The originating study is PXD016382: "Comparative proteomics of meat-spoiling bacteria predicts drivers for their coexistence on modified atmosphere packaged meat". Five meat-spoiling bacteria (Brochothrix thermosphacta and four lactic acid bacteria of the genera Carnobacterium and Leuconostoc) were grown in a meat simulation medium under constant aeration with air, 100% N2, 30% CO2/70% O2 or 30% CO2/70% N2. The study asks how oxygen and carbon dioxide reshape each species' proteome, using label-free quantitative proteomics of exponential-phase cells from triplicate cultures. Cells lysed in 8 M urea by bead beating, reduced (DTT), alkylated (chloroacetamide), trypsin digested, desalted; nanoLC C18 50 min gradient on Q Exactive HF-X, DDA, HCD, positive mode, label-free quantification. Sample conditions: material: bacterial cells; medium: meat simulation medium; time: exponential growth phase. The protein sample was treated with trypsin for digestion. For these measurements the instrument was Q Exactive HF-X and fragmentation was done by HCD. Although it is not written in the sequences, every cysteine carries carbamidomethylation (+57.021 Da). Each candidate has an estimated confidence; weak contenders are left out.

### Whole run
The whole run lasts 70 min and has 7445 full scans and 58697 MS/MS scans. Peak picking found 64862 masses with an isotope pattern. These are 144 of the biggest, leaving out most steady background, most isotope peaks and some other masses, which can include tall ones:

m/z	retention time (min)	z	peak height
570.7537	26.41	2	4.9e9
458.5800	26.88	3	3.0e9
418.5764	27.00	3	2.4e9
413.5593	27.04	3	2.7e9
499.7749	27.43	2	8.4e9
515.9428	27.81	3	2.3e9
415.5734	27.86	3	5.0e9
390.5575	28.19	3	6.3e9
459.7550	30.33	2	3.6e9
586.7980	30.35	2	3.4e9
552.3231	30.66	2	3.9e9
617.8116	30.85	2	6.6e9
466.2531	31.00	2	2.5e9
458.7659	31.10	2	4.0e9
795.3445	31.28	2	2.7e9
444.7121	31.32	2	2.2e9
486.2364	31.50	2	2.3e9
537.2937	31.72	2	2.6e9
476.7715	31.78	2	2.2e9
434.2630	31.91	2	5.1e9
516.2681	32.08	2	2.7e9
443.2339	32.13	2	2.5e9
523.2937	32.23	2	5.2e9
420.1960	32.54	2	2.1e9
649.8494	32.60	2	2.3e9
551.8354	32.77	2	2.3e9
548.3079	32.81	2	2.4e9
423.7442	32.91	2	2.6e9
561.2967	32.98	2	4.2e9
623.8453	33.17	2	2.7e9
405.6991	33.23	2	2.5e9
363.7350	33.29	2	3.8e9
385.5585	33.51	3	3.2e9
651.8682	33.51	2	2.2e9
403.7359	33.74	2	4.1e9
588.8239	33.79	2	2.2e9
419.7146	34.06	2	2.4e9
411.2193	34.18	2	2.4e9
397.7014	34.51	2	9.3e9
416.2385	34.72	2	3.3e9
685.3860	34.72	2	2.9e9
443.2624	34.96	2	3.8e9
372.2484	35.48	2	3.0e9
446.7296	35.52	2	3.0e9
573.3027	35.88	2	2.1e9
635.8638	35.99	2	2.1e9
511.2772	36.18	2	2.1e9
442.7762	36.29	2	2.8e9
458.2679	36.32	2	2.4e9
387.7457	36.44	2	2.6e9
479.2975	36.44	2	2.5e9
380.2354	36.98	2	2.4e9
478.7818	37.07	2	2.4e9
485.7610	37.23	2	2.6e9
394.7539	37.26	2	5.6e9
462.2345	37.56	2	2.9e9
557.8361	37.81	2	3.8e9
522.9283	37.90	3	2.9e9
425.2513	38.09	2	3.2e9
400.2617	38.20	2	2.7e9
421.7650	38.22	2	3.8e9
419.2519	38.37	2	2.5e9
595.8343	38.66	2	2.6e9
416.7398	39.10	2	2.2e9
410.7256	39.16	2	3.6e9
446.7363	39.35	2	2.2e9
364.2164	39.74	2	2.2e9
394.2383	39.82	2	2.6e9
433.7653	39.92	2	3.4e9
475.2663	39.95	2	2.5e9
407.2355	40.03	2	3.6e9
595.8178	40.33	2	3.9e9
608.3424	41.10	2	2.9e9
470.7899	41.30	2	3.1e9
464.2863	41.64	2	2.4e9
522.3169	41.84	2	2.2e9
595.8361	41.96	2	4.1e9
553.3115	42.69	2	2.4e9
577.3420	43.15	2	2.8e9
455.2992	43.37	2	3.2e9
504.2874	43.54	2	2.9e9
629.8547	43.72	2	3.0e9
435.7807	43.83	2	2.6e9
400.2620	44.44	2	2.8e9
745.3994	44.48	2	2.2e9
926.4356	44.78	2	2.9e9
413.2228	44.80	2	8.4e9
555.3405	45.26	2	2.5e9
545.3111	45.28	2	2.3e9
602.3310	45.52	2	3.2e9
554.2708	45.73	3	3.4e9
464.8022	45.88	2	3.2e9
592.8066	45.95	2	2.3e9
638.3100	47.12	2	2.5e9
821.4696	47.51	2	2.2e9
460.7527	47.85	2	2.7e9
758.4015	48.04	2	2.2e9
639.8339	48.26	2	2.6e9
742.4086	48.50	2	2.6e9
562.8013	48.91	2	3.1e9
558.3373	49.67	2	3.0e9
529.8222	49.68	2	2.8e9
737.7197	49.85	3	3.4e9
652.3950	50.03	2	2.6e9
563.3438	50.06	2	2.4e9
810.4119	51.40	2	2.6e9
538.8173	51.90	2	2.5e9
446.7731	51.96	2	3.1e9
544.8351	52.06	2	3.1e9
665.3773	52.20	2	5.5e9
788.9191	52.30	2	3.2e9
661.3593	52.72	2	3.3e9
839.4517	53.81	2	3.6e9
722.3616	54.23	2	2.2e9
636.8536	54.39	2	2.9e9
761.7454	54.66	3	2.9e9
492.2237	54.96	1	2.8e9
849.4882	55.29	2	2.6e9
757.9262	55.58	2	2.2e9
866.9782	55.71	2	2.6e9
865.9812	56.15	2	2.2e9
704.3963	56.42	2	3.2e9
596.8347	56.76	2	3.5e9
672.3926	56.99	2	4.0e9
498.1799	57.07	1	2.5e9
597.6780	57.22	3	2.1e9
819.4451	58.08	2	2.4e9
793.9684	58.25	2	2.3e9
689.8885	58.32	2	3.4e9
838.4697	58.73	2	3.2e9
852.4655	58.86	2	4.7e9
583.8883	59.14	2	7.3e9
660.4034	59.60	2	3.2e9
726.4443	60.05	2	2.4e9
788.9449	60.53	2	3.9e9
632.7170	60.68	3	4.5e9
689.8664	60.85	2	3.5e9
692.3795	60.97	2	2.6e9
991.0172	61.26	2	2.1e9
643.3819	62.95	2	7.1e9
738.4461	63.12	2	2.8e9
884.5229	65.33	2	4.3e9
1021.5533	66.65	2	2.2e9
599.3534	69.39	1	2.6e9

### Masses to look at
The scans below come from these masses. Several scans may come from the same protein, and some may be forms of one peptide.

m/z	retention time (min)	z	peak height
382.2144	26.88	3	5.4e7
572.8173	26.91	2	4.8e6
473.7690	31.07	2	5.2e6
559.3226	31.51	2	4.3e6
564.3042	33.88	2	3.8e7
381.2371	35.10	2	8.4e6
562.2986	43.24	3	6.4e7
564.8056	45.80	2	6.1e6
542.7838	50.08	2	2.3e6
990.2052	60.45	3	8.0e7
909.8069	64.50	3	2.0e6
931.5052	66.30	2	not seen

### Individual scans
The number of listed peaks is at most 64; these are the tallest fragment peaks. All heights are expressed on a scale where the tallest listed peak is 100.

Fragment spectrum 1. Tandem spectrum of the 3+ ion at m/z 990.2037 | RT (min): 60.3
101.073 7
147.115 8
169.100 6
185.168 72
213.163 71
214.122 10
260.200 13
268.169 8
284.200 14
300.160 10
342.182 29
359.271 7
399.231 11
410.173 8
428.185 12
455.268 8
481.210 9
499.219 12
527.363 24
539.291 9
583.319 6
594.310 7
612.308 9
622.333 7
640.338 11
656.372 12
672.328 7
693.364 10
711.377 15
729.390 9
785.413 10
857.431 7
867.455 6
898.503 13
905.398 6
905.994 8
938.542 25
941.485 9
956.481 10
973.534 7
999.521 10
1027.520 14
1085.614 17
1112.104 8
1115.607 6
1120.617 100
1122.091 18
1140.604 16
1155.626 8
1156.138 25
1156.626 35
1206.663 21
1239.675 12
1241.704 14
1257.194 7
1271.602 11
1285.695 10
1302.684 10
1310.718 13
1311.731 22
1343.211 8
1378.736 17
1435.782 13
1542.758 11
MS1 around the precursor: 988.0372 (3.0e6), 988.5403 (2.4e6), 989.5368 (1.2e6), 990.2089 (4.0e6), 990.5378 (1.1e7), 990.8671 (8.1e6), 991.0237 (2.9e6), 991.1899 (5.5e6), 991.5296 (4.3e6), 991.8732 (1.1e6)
Top candidate: VLADGTTAPGYIFNLGHGVFPEANPAVIK
Reliability: 0.99
Source protein: Uroporphyrinogen decarboxylase (hemE, A0A1D2LR59)
Annotation:
101.073 7 ?
147.115 8 y1
169.100 6 int. AP
185.168 72 a2
213.163 71 b2
214.122 10 ?
260.200 13 y2
268.169 8 int. PAV
284.200 14 b3
300.160 10 int. LAD
342.182 29 ?
359.271 7 y3
399.231 11 b4
410.173 8 ?
428.185 12 ?
455.268 8 ?
481.210 9 ?
499.219 12 ?
527.363 24 y5
539.291 9 b6-H2O
583.319 6 ?
594.310 7 ?
612.308 9 ?
622.333 7 ?
640.338 11 b7-H2O
656.372 12 ?
672.328 7 ?
693.364 10 ?
711.377 15 b8-H2O
729.390 9 b8
785.413 10 ?
857.431 7 ?
867.455 6 ?
898.503 13 ?
905.398 6 ?
905.994 8 ?
938.542 25 y9
941.485 9 ?
956.481 10 ?
973.534 7 ?
999.521 10 ?
1027.520 14 ?
1085.614 17 y10
1112.104 8 y21-NH3++
1115.607 6 ?
1120.617 100 y21++
1122.091 18 ?
1140.604 16 ?
1155.626 8 ?
1156.138 25 y22++
1156.626 35 ?
1206.663 21 y23++
1239.675 12 ?
1241.704 14 y12
1257.194 7 y24++
1271.602 11 ?
1285.695 10 y25++
1302.684 10 ?
1310.718 13 ?
1311.731 22 ?
1343.211 8 y26++
1378.736 17 y27++
1435.782 13 y14
1542.758 11 ?

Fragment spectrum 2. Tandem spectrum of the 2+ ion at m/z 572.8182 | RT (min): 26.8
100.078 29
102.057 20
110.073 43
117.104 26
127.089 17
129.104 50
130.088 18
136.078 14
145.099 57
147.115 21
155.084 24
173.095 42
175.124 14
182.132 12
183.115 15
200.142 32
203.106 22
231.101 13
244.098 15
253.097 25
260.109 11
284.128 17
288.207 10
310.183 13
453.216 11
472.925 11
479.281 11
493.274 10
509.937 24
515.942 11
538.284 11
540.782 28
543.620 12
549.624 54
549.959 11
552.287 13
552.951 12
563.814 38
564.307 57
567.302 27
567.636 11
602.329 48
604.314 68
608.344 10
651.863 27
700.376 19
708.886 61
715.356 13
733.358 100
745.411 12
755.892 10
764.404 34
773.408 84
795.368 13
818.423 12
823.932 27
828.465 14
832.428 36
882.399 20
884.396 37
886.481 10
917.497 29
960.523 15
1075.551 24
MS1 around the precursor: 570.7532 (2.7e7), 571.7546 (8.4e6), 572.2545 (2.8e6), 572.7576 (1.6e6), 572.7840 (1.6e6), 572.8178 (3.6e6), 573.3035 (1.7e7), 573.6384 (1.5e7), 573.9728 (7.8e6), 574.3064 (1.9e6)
Top candidate: QVTAHVQAYK
Reliability: 0.99
Source protein: Uroporphyrinogen decarboxylase (hemE, A0A1D2LR59)
Annotation:
100.078 29 ?
102.057 20 ?
110.073 43 imm. H
117.104 26 ?
127.089 17 ?
129.104 50 y1-H2O
130.088 18 y1-NH3
136.078 14 imm. Y
145.099 57 ?
147.115 21 y1
155.084 24 ?
173.095 42 ?
175.124 14 ?
182.132 12 ?
183.115 15 ?
200.142 32 a2
203.106 22 ?
231.101 13 ?
244.098 15 ?
253.097 25 ?
260.109 11 ?
284.128 17 ?
288.207 10 ?
310.183 13 y2
453.216 11 ?
472.925 11 ?
479.281 11 ?
493.274 10 ?
509.937 24 ?
515.942 11 ?
538.284 11 ?
540.782 28 ?
543.620 12 ?
549.624 54 ?
549.959 11 ?
552.287 13 ?
552.951 12 ?
563.814 38 precursor-H2O++
564.307 57 precursor-NH3++
567.302 27 ?
567.636 11 ?
602.329 48 ?
604.314 68 ?
608.344 10 y5
651.863 27 ?
700.376 19 ?
708.886 61 ?
715.356 13 ?
733.358 100 ?
745.411 12 y6
755.892 10 ?
764.404 34 ?
773.408 84 ?
795.368 13 ?
818.423 12 b8-NH3
823.932 27 ?
828.465 14 ?
832.428 36 ?
882.399 20 ?
884.396 37 ?
886.481 10 ?
917.497 29 y8
960.523 15 ?
1075.551 24 ?

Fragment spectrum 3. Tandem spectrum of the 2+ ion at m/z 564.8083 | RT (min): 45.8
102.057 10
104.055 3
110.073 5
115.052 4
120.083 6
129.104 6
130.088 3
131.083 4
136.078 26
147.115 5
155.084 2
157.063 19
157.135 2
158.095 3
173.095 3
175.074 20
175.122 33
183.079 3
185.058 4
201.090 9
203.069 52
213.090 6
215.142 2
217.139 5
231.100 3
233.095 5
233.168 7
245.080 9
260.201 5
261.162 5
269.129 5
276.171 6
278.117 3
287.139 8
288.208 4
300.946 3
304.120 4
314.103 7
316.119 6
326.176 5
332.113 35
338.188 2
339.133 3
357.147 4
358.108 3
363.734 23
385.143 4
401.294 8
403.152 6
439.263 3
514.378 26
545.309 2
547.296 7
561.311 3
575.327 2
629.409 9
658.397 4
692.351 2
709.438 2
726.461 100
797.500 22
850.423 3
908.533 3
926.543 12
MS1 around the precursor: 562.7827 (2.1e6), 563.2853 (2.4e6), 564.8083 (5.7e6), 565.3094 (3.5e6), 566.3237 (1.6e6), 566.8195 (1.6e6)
Top candidate: SDEAPDILIR
Reliability: 0.99
Source protein: MurR/RpiR family transcriptional regulator (CNY62_06670, A0A1D2LF25)
Annotation:
102.057 10 imm. E
104.055 3 ?
110.073 5 ?
115.052 4 ?
120.083 6 ?
129.104 6 ?
130.088 3 ?
131.083 4 ?
136.078 26 ?
147.115 5 ?
155.084 2 ?
157.063 19 ?
157.135 2 ?
158.095 3 y1-NH3
173.095 3 int. EA-CO
175.074 20 a2
175.122 33 y1
183.079 3 int. EA-H2O
185.058 4 b2-H2O
201.090 9 int. EA
203.069 52 b2
213.090 6 int. PD
215.142 2 ?
217.139 5 ?
231.100 3 ?
233.095 5 ?
233.168 7 ?
245.080 9 int. DE
260.201 5 ?
261.162 5 ?
269.129 5 ?
276.171 6 ?
278.117 3 ?
287.139 8 ?
288.208 4 y2
300.946 3 ?
304.120 4 a3
314.103 7 b3-H2O
316.119 6 int. DEA
326.176 5 int. PDI
332.113 35 b3
338.188 2 ?
339.133 3 ?
357.147 4 ?
358.108 3 ?
363.734 23 y6++
385.143 4 b4-H2O
401.294 8 y3
403.152 6 b4
439.263 3 int. PDIL
514.378 26 y4
545.309 2 ?
547.296 7 ?
561.311 3 ?
575.327 2 ?
629.409 9 y5
658.397 4 ?
692.351 2 ?
709.438 2 y6-NH3
726.461 100 y6
797.500 22 y7
850.423 3 ?
908.533 3 y8-H2O
926.543 12 y8

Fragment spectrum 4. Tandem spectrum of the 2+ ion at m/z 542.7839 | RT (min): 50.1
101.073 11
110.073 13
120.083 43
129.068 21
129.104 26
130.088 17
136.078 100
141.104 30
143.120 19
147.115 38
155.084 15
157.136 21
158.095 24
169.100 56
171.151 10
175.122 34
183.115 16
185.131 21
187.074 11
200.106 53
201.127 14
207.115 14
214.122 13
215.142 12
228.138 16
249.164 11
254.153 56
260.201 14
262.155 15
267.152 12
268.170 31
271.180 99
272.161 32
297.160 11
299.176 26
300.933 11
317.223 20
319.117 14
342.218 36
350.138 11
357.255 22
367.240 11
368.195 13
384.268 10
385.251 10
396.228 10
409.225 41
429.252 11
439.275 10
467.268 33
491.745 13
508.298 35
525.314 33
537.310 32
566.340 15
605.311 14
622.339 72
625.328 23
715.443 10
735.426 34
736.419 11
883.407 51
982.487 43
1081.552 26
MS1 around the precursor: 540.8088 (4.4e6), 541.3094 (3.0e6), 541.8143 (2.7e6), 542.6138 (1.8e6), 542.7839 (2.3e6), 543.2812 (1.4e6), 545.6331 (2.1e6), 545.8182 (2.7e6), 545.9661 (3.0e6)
Top candidate: EGYLNVFSR
Reliability: 0.99
Source protein: Peptidase S74 domain-containing protein (CNY62_02410, A0A291BVT7)
Annotation:
101.073 11 ?
110.073 13 ?
120.083 43 imm. F
129.068 21 ?
129.104 26 ?
130.088 17 ?
136.078 100 imm. Y
141.104 30 ?
143.120 19 ?
147.115 38 ?
155.084 15 ?
157.136 21 ?
158.095 24 y1-NH3
169.100 56 ?
171.151 10 ?
175.122 34 y1
183.115 16 ?
185.131 21 ?
187.074 11 b2
200.106 53 ?
201.127 14 ?
207.115 14 ?
214.122 13 ?
215.142 12 ?
228.138 16 ?
249.164 11 ?
254.153 56 ?
260.201 14 ?
262.155 15 y2
267.152 12 ?
268.170 31 ?
271.180 99 ?
272.161 32 ?
297.160 11 ?
299.176 26 ?
300.933 11 ?
317.223 20 ?
319.117 14 ?
342.218 36 ?
350.138 11 b3
357.255 22 ?
367.240 11 ?
368.195 13 ?
384.268 10 ?
385.251 10 ?
396.228 10 ?
409.225 41 y3
429.252 11 ?
439.275 10 ?
467.268 33 ?
491.745 13 ?
508.298 35 y4
525.314 33 ?
537.310 32 ?
566.340 15 ?
605.311 14 y5-NH3
622.339 72 y5
625.328 23 ?
715.443 10 ?
735.426 34 y6
736.419 11 ?
883.407 51 ?
982.487 43 ?
1081.552 26 ?

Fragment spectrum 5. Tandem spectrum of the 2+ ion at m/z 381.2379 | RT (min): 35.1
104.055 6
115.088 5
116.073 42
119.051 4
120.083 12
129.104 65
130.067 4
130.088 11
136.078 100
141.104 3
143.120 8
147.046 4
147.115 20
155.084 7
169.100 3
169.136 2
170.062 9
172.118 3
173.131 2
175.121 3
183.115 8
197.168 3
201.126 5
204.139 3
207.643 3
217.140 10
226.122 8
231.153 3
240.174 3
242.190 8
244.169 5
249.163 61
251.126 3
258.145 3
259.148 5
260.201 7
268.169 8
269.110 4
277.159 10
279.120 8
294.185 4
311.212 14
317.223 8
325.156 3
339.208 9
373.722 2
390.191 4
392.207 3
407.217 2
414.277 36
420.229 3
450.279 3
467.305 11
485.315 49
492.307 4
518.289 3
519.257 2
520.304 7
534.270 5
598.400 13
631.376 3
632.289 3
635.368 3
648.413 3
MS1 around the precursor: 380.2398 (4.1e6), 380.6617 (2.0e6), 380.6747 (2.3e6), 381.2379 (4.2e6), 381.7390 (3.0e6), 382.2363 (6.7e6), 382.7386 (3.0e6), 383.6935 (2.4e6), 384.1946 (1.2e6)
Top candidate: YIAPGIK
Reliability: 0.99
Source protein: Uroporphyrinogen decarboxylase (hemE, A0A1D2LR59)
Annotation:
104.055 6 ?
115.088 5 ?
116.073 42 ?
119.051 4 ?
120.083 12 ?
129.104 65 y1-H2O
130.067 4 ?
130.088 11 y1-NH3
136.078 100 imm. Y
141.104 3 int. AP-CO
143.120 8 ?
147.046 4 ?
147.115 20 y1
155.084 7 int. PG
169.100 3 int. AP
169.136 2 ?
170.062 9 ?
172.118 3 ?
173.131 2 ?
175.121 3 ?
183.115 8 ?
197.168 3 ?
201.126 5 ?
204.139 3 ?
207.643 3 y4++
217.140 10 ?
226.122 8 int. APG
231.153 3 ?
240.174 3 ?
242.190 8 y2-H2O
244.169 5 ?
249.163 61 a2
251.126 3 ?
258.145 3 ?
259.148 5 b2-H2O
260.201 7 y2
268.169 8 int. PGI
269.110 4 ?
277.159 10 b2
279.120 8 ?
294.185 4 ?
311.212 14 ?
317.223 8 y3
325.156 3 ?
339.208 9 int. IAPG
373.722 2 ?
390.191 4 ?
392.207 3 ?
407.217 2 ?
414.277 36 y4
420.229 3 ?
450.279 3 ?
467.305 11 ?
485.315 49 y5
492.307 4 ?
518.289 3 ?
519.257 2 ?
520.304 7 ?
534.270 5 ?
598.400 13 y6
631.376 3 ?
632.289 3 ?
635.368 3 ?
648.413 3 ?

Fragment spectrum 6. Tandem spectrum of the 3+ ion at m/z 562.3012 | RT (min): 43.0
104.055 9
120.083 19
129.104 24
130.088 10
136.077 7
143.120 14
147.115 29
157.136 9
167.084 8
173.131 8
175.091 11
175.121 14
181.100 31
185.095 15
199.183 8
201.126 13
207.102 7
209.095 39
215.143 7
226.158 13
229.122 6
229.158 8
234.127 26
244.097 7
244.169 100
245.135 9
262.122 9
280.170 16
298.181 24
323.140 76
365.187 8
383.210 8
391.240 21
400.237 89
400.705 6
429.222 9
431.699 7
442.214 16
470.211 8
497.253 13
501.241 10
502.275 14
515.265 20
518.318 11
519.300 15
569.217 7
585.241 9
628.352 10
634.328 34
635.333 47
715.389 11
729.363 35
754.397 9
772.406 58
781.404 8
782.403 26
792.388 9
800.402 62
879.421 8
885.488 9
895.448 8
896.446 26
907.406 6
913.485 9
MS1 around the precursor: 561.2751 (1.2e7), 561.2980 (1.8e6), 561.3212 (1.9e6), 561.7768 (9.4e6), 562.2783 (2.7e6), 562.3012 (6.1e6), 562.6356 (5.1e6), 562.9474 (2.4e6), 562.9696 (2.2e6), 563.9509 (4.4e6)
Top candidate: TRQDIDALGSLDPQR
Reliability: 0.99
Source protein: Uroporphyrinogen decarboxylase (hemE, A0A1D2LR59)
Annotation:
104.055 9 ?
120.083 19 ?
129.104 24 ?
130.088 10 ?
136.077 7 ?
143.120 14 ?
147.115 29 ?
157.136 9 ?
167.084 8 ?
173.131 8 ?
175.091 11 ?
175.121 14 y1
181.100 31 ?
185.095 15 ?
199.183 8 ?
201.126 13 ?
207.102 7 ?
209.095 39 ?
215.143 7 ?
226.158 13 ?
229.122 6 ?
229.158 8 ?
234.127 26 ?
244.097 7 ?
244.169 100 ?
245.135 9 ?
262.122 9 ?
280.170 16 ?
298.181 24 ?
323.140 76 ?
365.187 8 b6++
383.210 8 y3-NH3
391.240 21 ?
400.237 89 y3
400.705 6 b7++
429.222 9 ?
431.699 7 ?
442.214 16 ?
470.211 8 ?
497.253 13 y4-H2O
501.241 10 ?
502.275 14 ?
515.265 20 y4
518.318 11 ?
519.300 15 ?
569.217 7 ?
585.241 9 ?
628.352 10 y5
634.328 34 b12-H2O++
635.333 47 ?
715.389 11 y6
729.363 35 b6
754.397 9 y7-H2O
772.406 58 y7
781.404 8 ?
782.403 26 ?
792.388 9 ?
800.402 62 b7
879.421 8 ?
885.488 9 y8
895.448 8 ?
896.446 26 ?
907.406 6 ?
913.485 9 b8

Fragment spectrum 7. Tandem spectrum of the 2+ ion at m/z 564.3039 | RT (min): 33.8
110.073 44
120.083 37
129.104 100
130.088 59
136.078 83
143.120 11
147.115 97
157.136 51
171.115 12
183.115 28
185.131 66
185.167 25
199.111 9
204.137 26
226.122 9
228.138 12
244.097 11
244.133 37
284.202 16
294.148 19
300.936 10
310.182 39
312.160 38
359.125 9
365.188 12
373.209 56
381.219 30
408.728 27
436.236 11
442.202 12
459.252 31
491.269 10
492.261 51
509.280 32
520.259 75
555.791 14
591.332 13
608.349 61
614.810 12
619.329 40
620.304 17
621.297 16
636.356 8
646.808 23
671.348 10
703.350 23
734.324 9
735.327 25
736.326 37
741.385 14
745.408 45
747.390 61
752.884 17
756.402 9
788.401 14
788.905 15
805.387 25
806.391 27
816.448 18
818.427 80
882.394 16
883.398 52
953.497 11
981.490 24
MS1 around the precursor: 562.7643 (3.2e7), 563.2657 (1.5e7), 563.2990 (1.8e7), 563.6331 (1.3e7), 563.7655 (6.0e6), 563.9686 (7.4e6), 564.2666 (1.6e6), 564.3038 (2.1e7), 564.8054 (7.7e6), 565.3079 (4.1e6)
Against scan 2, the neutral mass is about 17.03 Da lighter. Shared peaks include that scan's y1, y2, y5 and y6.
Top candidate: [Gln->pyro-Glu]-QVTAHVQAYK
Reliability: 0.99
Source protein: Uroporphyrinogen decarboxylase (hemE, A0A1D2LR59)
Annotation:
110.073 44 imm. H
120.083 37 ?
129.104 100 y1-H2O
130.088 59 y1-NH3
136.078 83 imm. Y
143.120 11 ?
147.115 97 y1
157.136 51 ?
171.115 12 ?
183.115 28 a2
185.131 66 ?
185.167 25 ?
199.111 9 ?
204.137 26 ?
226.122 9 ?
228.138 12 int. VQ
244.097 11 ?
244.133 37 ?
284.202 16 ?
294.148 19 b3-H2O
300.936 10 ?
310.182 39 y2
312.160 38 b3
359.125 9 ?
365.188 12 b4-H2O
373.209 56 y6++
381.219 30 y3
408.728 27 y7++
436.236 11 int. AHVQ
442.202 12 ?
459.252 31 y8++
491.269 10 y4-H2O
492.261 51 a5
509.280 32 y4
520.259 75 b5
555.791 14 precursor-NH3++
591.332 13 a6
608.349 61 y5
614.810 12 ?
619.329 40 b6
620.304 17 ?
621.297 16 ?
636.356 8 ?
646.808 23 ?
671.348 10 ?
703.350 23 ?
734.324 9 ?
735.327 25 ?
736.326 37 ?
741.385 14 ?
745.408 45 y6
747.390 61 b7
752.884 17 ?
756.402 9 ?
788.401 14 ?
788.905 15 ?
805.387 25 ?
806.391 27 ?
816.448 18 y7
818.427 80 b8
882.394 16 ?
883.398 52 ?
953.497 11 a9
981.490 24 b9

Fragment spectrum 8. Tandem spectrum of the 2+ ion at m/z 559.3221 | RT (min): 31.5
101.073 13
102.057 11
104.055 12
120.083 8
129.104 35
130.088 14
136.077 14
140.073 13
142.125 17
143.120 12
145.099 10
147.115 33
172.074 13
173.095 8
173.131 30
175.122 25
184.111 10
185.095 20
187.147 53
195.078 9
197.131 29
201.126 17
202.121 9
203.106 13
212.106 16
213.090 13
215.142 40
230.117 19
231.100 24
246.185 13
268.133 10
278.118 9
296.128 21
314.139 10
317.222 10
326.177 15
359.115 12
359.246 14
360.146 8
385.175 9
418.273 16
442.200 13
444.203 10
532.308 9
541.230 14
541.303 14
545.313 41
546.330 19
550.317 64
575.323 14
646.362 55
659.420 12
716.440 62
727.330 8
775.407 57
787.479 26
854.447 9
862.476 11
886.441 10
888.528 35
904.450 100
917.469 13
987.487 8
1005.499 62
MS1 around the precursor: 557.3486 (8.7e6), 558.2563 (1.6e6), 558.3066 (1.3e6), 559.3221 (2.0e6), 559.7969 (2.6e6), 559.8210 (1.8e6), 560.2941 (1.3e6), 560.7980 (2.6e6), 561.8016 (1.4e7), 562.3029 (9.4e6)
Top candidate: QTTAGLQTAVK
Reliability: 0.99
Source protein: Peptidase S74 domain-containing protein (CNY62_02410, A0A291BVT7)
Annotation:
101.073 13 a1
102.057 11 ?
104.055 12 ?
120.083 8 ?
129.104 35 y1-H2O
130.088 14 y1-NH3
136.077 14 ?
140.073 13 ?
142.125 17 ?
143.120 12 ?
145.099 10 ?
147.115 33 y1
172.074 13 ?
173.095 8 ?
173.131 30 ?
175.122 25 ?
184.111 10 ?
185.095 20 ?
187.147 53 ?
195.078 9 ?
197.131 29 ?
201.126 17 ?
202.121 9 a2
203.106 13 ?
212.106 16 b2-H2O
213.090 13 b2-NH3
215.142 40 ?
230.117 19 b2
231.100 24 ?
246.185 13 y2
268.133 10 ?
278.118 9 ?
296.128 21 ?
314.139 10 b3-NH3
317.222 10 y3
326.177 15 ?
359.115 12 ?
359.246 14 ?
360.146 8 ?
385.175 9 b4-NH3
418.273 16 y4
442.200 13 b5-NH3
444.203 10 ?
532.308 9 ?
541.230 14 ?
541.303 14 ?
545.313 41 ?
546.330 19 y5
550.317 64 precursor-H2O++
575.323 14 ?
646.362 55 ?
659.420 12 y6
716.440 62 y7
727.330 8 ?
775.407 57 ?
787.479 26 y8
854.447 9 b9-H2O
862.476 11 ?
886.441 10 ?
888.528 35 y9
904.450 100 ?
917.469 13 ?
987.487 8 ?
1005.499 62 ?

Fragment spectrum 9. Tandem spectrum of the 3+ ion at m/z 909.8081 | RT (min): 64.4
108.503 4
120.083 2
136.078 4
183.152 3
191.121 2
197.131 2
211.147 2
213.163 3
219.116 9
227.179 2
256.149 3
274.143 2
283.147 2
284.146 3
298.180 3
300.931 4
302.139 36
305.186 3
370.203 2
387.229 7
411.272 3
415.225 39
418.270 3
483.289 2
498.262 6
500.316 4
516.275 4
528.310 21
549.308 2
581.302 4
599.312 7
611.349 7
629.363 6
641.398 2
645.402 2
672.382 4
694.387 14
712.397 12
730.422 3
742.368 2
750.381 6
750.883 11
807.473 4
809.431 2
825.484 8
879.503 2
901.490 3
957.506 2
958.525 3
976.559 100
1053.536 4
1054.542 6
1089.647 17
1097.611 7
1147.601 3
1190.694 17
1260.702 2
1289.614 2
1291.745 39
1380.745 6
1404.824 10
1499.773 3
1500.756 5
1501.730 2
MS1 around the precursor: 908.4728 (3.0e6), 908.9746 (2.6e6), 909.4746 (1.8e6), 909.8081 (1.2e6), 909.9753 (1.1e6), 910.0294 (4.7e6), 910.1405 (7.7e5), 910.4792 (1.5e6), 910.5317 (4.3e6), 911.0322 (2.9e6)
Top candidate: AIQGNMDPAYLTAPWPVLEQELNR at M+1
Reliability: 0.40
Source protein: Uroporphyrinogen decarboxylase (hemE, A0A1D2LR59), if the peptide is right
Annotation:
108.503 4 ?
120.083 2 ?
136.078 4 imm. Y
183.152 3 ?
191.121 2 ?
197.131 2 ?
211.147 2 ?
213.163 3 ?
219.116 9 ?
227.179 2 ?
256.149 3 ?
274.143 2 ?
283.147 2 ?
284.146 3 ?
298.180 3 ?
300.931 4 ?
302.139 36 ?
305.186 3 ?
370.203 2 ?
387.229 7 ?
411.272 3 ?
415.225 39 ?
418.270 3 ?
483.289 2 ?
498.262 6 ?
500.316 4 ?
516.275 4 ?
528.310 21 ?
549.308 2 y9++
581.302 4 ?
599.312 7 ?
611.349 7 ?
629.363 6 ?
641.398 2 ?
645.402 2 ?
672.382 4 ?
694.387 14 ?
712.397 12 ?
730.422 3 ?
742.368 2 ?
750.381 6 ?
750.883 11 ?
807.473 4 ?
809.431 2 ?
825.484 8 ?
879.503 2 ?
901.490 3 y7
957.506 2 ?
958.525 3 ?
976.559 100 ?
1053.536 4 ?
1054.542 6 ?
1089.647 17 ?
1097.611 7 y9
1147.601 3 ?
1190.694 17 ?
1260.702 2 ?
1289.614 2 ?
1291.745 39 ?
1380.745 6 y11
1404.824 10 ?
1499.773 3 ?
1500.756 5 ?
1501.730 2 ?

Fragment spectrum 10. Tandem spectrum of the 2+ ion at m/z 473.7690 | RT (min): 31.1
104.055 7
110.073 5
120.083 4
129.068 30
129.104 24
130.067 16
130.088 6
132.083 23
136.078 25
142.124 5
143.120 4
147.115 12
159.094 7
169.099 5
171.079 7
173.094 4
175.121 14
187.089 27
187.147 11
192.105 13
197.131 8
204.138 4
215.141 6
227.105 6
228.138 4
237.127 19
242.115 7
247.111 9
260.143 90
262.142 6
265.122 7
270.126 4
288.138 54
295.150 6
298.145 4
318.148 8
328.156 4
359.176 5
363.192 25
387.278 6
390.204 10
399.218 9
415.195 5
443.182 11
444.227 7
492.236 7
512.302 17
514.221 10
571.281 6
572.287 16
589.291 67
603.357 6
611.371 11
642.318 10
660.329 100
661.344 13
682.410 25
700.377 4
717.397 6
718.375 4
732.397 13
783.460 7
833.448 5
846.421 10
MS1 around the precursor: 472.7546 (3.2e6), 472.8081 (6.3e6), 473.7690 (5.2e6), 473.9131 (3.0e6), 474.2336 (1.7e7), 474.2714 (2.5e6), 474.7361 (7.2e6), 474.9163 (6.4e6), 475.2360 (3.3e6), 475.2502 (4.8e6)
Top candidate: LTAGTIDAGK
Reliability: 0.90
Source protein: Peptidase S74 domain-containing protein (CNY62_02410, A0A291BVT7)
Annotation:
104.055 7 ?
110.073 5 ?
120.083 4 ?
129.068 30 ?
129.104 24 y1-H2O
130.067 16 ?
130.088 6 y1-NH3
132.083 23 ?
136.078 25 ?
142.124 5 ?
143.120 4 ?
147.115 12 y1
159.094 7 ?
169.099 5 ?
171.079 7 ?
173.094 4 ?
175.121 14 ?
187.089 27 ?
187.147 11 a2
192.105 13 ?
197.131 8 b2-H2O
204.138 4 y2
215.141 6 b2
227.105 6 ?
228.138 4 ?
237.127 19 ?
242.115 7 ?
247.111 9 ?
260.143 90 ?
262.142 6 ?
265.122 7 ?
270.126 4 ?
288.138 54 ?
295.150 6 ?
298.145 4 ?
318.148 8 ?
328.156 4 ?
359.176 5 ?
363.192 25 ?
387.278 6 ?
390.204 10 y4
399.218 9 ?
415.195 5 ?
443.182 11 ?
444.227 7 ?
492.236 7 ?
512.302 17 ?
514.221 10 ?
571.281 6 ?
572.287 16 ?
589.291 67 ?
603.357 6 ?
611.371 11 ?
642.318 10 ?
660.329 100 ?
661.344 13 ?
682.410 25 ?
700.377 4 ?
717.397 6 ?
718.375 4 ?
732.397 13 y8
783.460 7 ?
833.448 5 y9
846.421 10 ?
Another precursor seems to contribute: TWAPETDK [z=2] - y2 262.14, b2 288.14, b3 359.18, y3 363.19, y4 492.24, y5 589.29, y6 660.33

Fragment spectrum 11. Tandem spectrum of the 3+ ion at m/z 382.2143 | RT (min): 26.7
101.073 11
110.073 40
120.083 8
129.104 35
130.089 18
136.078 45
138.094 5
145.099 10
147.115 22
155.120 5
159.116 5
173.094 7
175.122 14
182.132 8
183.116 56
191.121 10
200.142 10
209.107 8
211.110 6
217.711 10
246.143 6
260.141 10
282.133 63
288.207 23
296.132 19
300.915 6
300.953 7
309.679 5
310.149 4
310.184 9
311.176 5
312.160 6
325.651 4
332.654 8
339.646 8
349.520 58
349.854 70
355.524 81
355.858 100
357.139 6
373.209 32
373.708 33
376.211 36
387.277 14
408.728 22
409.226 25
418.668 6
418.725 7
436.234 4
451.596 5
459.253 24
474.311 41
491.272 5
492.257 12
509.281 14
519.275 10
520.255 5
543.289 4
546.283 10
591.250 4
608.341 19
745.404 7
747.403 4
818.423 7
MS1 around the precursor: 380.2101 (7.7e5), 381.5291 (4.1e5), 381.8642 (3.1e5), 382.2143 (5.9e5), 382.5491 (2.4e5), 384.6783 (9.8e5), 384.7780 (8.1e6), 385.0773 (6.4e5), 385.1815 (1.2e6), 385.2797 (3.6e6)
The same neutral mass as scan 2, at another charge and at about the same time. The peaks in common include that scan's y1, y2 and y6.
Top candidate: QVTAHVQAYK
Reliability: 0.99
Source protein: Uroporphyrinogen decarboxylase (hemE, A0A1D2LR59)
Annotation:
101.073 11 a1
110.073 40 imm. H
120.083 8 ?
129.104 35 y1-H2O
130.089 18 y1-NH3
136.078 45 imm. Y
138.094 5 ?
145.099 10 ?
147.115 22 y1
155.120 5 ?
159.116 5 ?
173.094 7 ?
175.122 14 ?
182.132 8 ?
183.116 56 ?
191.121 10 ?
200.142 10 a2
209.107 8 ?
211.110 6 b2-NH3
217.711 10 ?
246.143 6 ?
260.141 10 b5-H2O++
282.133 63 ?
288.207 23 ?
296.132 19 ?
300.915 6 ?
300.953 7 ?
309.679 5 b6-H2O++
310.149 4 ?
310.184 9 y2
311.176 5 b3-H2O
312.160 6 b3-NH3
325.651 4 ?
332.654 8 ?
339.646 8 ?
349.520 58 ?
349.854 70 ?
355.524 81 ?
355.858 100 ?
357.139 6 ?
373.209 32 y6++
373.708 33 b7-H2O++
376.211 36 precursor-H2O+++
387.277 14 ?
408.728 22 y7++
409.226 25 b8-H2O++
418.668 6 ?
418.725 7 ?
436.234 4 int. AHVQ
451.596 5 ?
459.253 24 y8++
474.311 41 ?
491.272 5 y4-H2O
492.257 12 y4-NH3
509.281 14 y4
519.275 10 b5-H2O
520.255 5 b5-NH3
543.289 4 ?
546.283 10 ?
591.250 4 ?
608.341 19 ?
745.404 7 y6
747.403 4 ?
818.423 7 b8-NH3

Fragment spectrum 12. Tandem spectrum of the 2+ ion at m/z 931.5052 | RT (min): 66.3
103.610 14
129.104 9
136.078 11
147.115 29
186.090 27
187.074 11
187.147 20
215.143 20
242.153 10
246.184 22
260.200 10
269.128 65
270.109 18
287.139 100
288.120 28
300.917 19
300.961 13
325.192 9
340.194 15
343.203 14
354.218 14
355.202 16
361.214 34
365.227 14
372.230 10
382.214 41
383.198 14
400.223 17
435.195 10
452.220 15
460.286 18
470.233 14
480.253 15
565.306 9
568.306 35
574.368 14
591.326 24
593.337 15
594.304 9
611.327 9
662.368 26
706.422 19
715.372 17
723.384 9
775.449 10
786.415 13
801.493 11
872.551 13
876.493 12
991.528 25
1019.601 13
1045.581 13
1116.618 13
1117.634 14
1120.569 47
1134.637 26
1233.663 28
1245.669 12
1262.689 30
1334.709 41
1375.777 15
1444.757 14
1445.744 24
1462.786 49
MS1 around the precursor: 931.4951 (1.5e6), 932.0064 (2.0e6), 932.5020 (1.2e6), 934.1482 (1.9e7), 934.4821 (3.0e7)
Top candidate: ANTIQTLEDTLAMVDVK
Reliability: 0.90
Source protein: MurR/RpiR family transcriptional regulator (CNY62_06670, A0A1D2LF25)
Annotation:
103.610 14 ?
129.104 9 y1-H2O
136.078 11 ?
147.115 29 y1
186.090 27 b2
187.074 11 ?
187.147 20 int. TI-CO
215.143 20 int. TI
242.153 10 int. IQ
246.184 22 y2
260.200 10 ?
269.128 65 b3-H2O
270.109 18 b3-NH3
287.139 100 b3
288.120 28 ?
300.917 19 ?
300.961 13 ?
325.192 9 ?
340.194 15 ?
343.203 14 y3-H2O
354.218 14 ?
355.202 16 ?
361.214 34 y3
365.227 14 ?
372.230 10 a4
382.214 41 b4-H2O
383.198 14 b4-NH3
400.223 17 b4
435.195 10 ?
452.220 15 ?
460.286 18 y4
470.233 14 ?
480.253 15 ?
565.306 9 ?
568.306 35 ?
574.368 14 ?
591.326 24 y5
593.337 15 ?
594.304 9 ?
611.327 9 b6-H2O
662.368 26 y6
706.422 19 ?
715.372 17 ?
723.384 9 ?
775.449 10 y7
786.415 13 ?
801.493 11 ?
872.551 13 ?
876.493 12 y8
991.528 25 y9
1019.601 13 ?
1045.581 13 ?
1116.618 13 ?
1117.634 14 ?
1120.569 47 y10
1134.637 26 ?
1233.663 28 y11
1245.669 12 ?
1262.689 30 ?
1334.709 41 y12
1375.777 15 ?
1444.757 14 y13-H2O
1445.744 24 y13-NH3
1462.786 49 ?
Another precursor seems to contribute: GETLSIQDFANLSNILK [z=2] - b2 187.07, y2 260.20, y5 574.37, y7 801.49, y9 1019.60, y10 1134.64, y11 1262.69, y12 1375.78

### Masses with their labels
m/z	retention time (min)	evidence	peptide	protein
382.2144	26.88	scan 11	QVTAHVQAYK	hemE
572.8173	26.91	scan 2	QVTAHVQAYK	hemE
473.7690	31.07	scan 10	LTAGTIDAGK	Peptidase S74 domain-containing protein (A0A291BVT7)
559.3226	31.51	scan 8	QTTAGLQTAVK	Peptidase S74 domain-containing protein (A0A291BVT7)
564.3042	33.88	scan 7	[Gln->pyro-Glu]-QVTAHVQAYK	hemE
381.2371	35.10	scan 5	YIAPGIK	hemE
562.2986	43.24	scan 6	TRQDIDALGSLDPQR	hemE
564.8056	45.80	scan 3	SDEAPDILIR	MurR/RpiR family transcriptional regulator (A0A1D2LF25)
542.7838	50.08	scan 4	EGYLNVFSR	Peptidase S74 domain-containing protein (A0A291BVT7)
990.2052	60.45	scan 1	VLADGTTAPGYIFNLGHGVFPEANPAVIK	hemE
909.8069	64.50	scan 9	AIQGNMDPAYLTAPWPVLEQELNR at M+1 (only a guess)	hemE, if the peptide is right
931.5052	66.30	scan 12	ANTIQTLEDTLAMVDVK	MurR/RpiR family transcriptional regulator (A0A1D2LF25)

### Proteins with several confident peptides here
- Scans 1, 2, 5, 6, 7 and 11: 4 peptides of Uroporphyrinogen decarboxylase (hemE, A0A1D2LR59). These scans cover residues 107-121, 223-229 and 307-345 of its 349 residues. Scan 9 may belong here too.
- Scans 3 and 12: 2 peptides of MurR/RpiR family transcriptional regulator (CNY62_06670, A0A1D2LF25). These scans cover residues 89-98 and 102-118 of its 281 residues.
- Scans 4, 8 and 10: 3 peptides of Peptidase S74 domain-containing protein (CNY62_02410, A0A291BVT7). These scans cover residues 114-124, 370-379 and 514-522 of its 737 residues.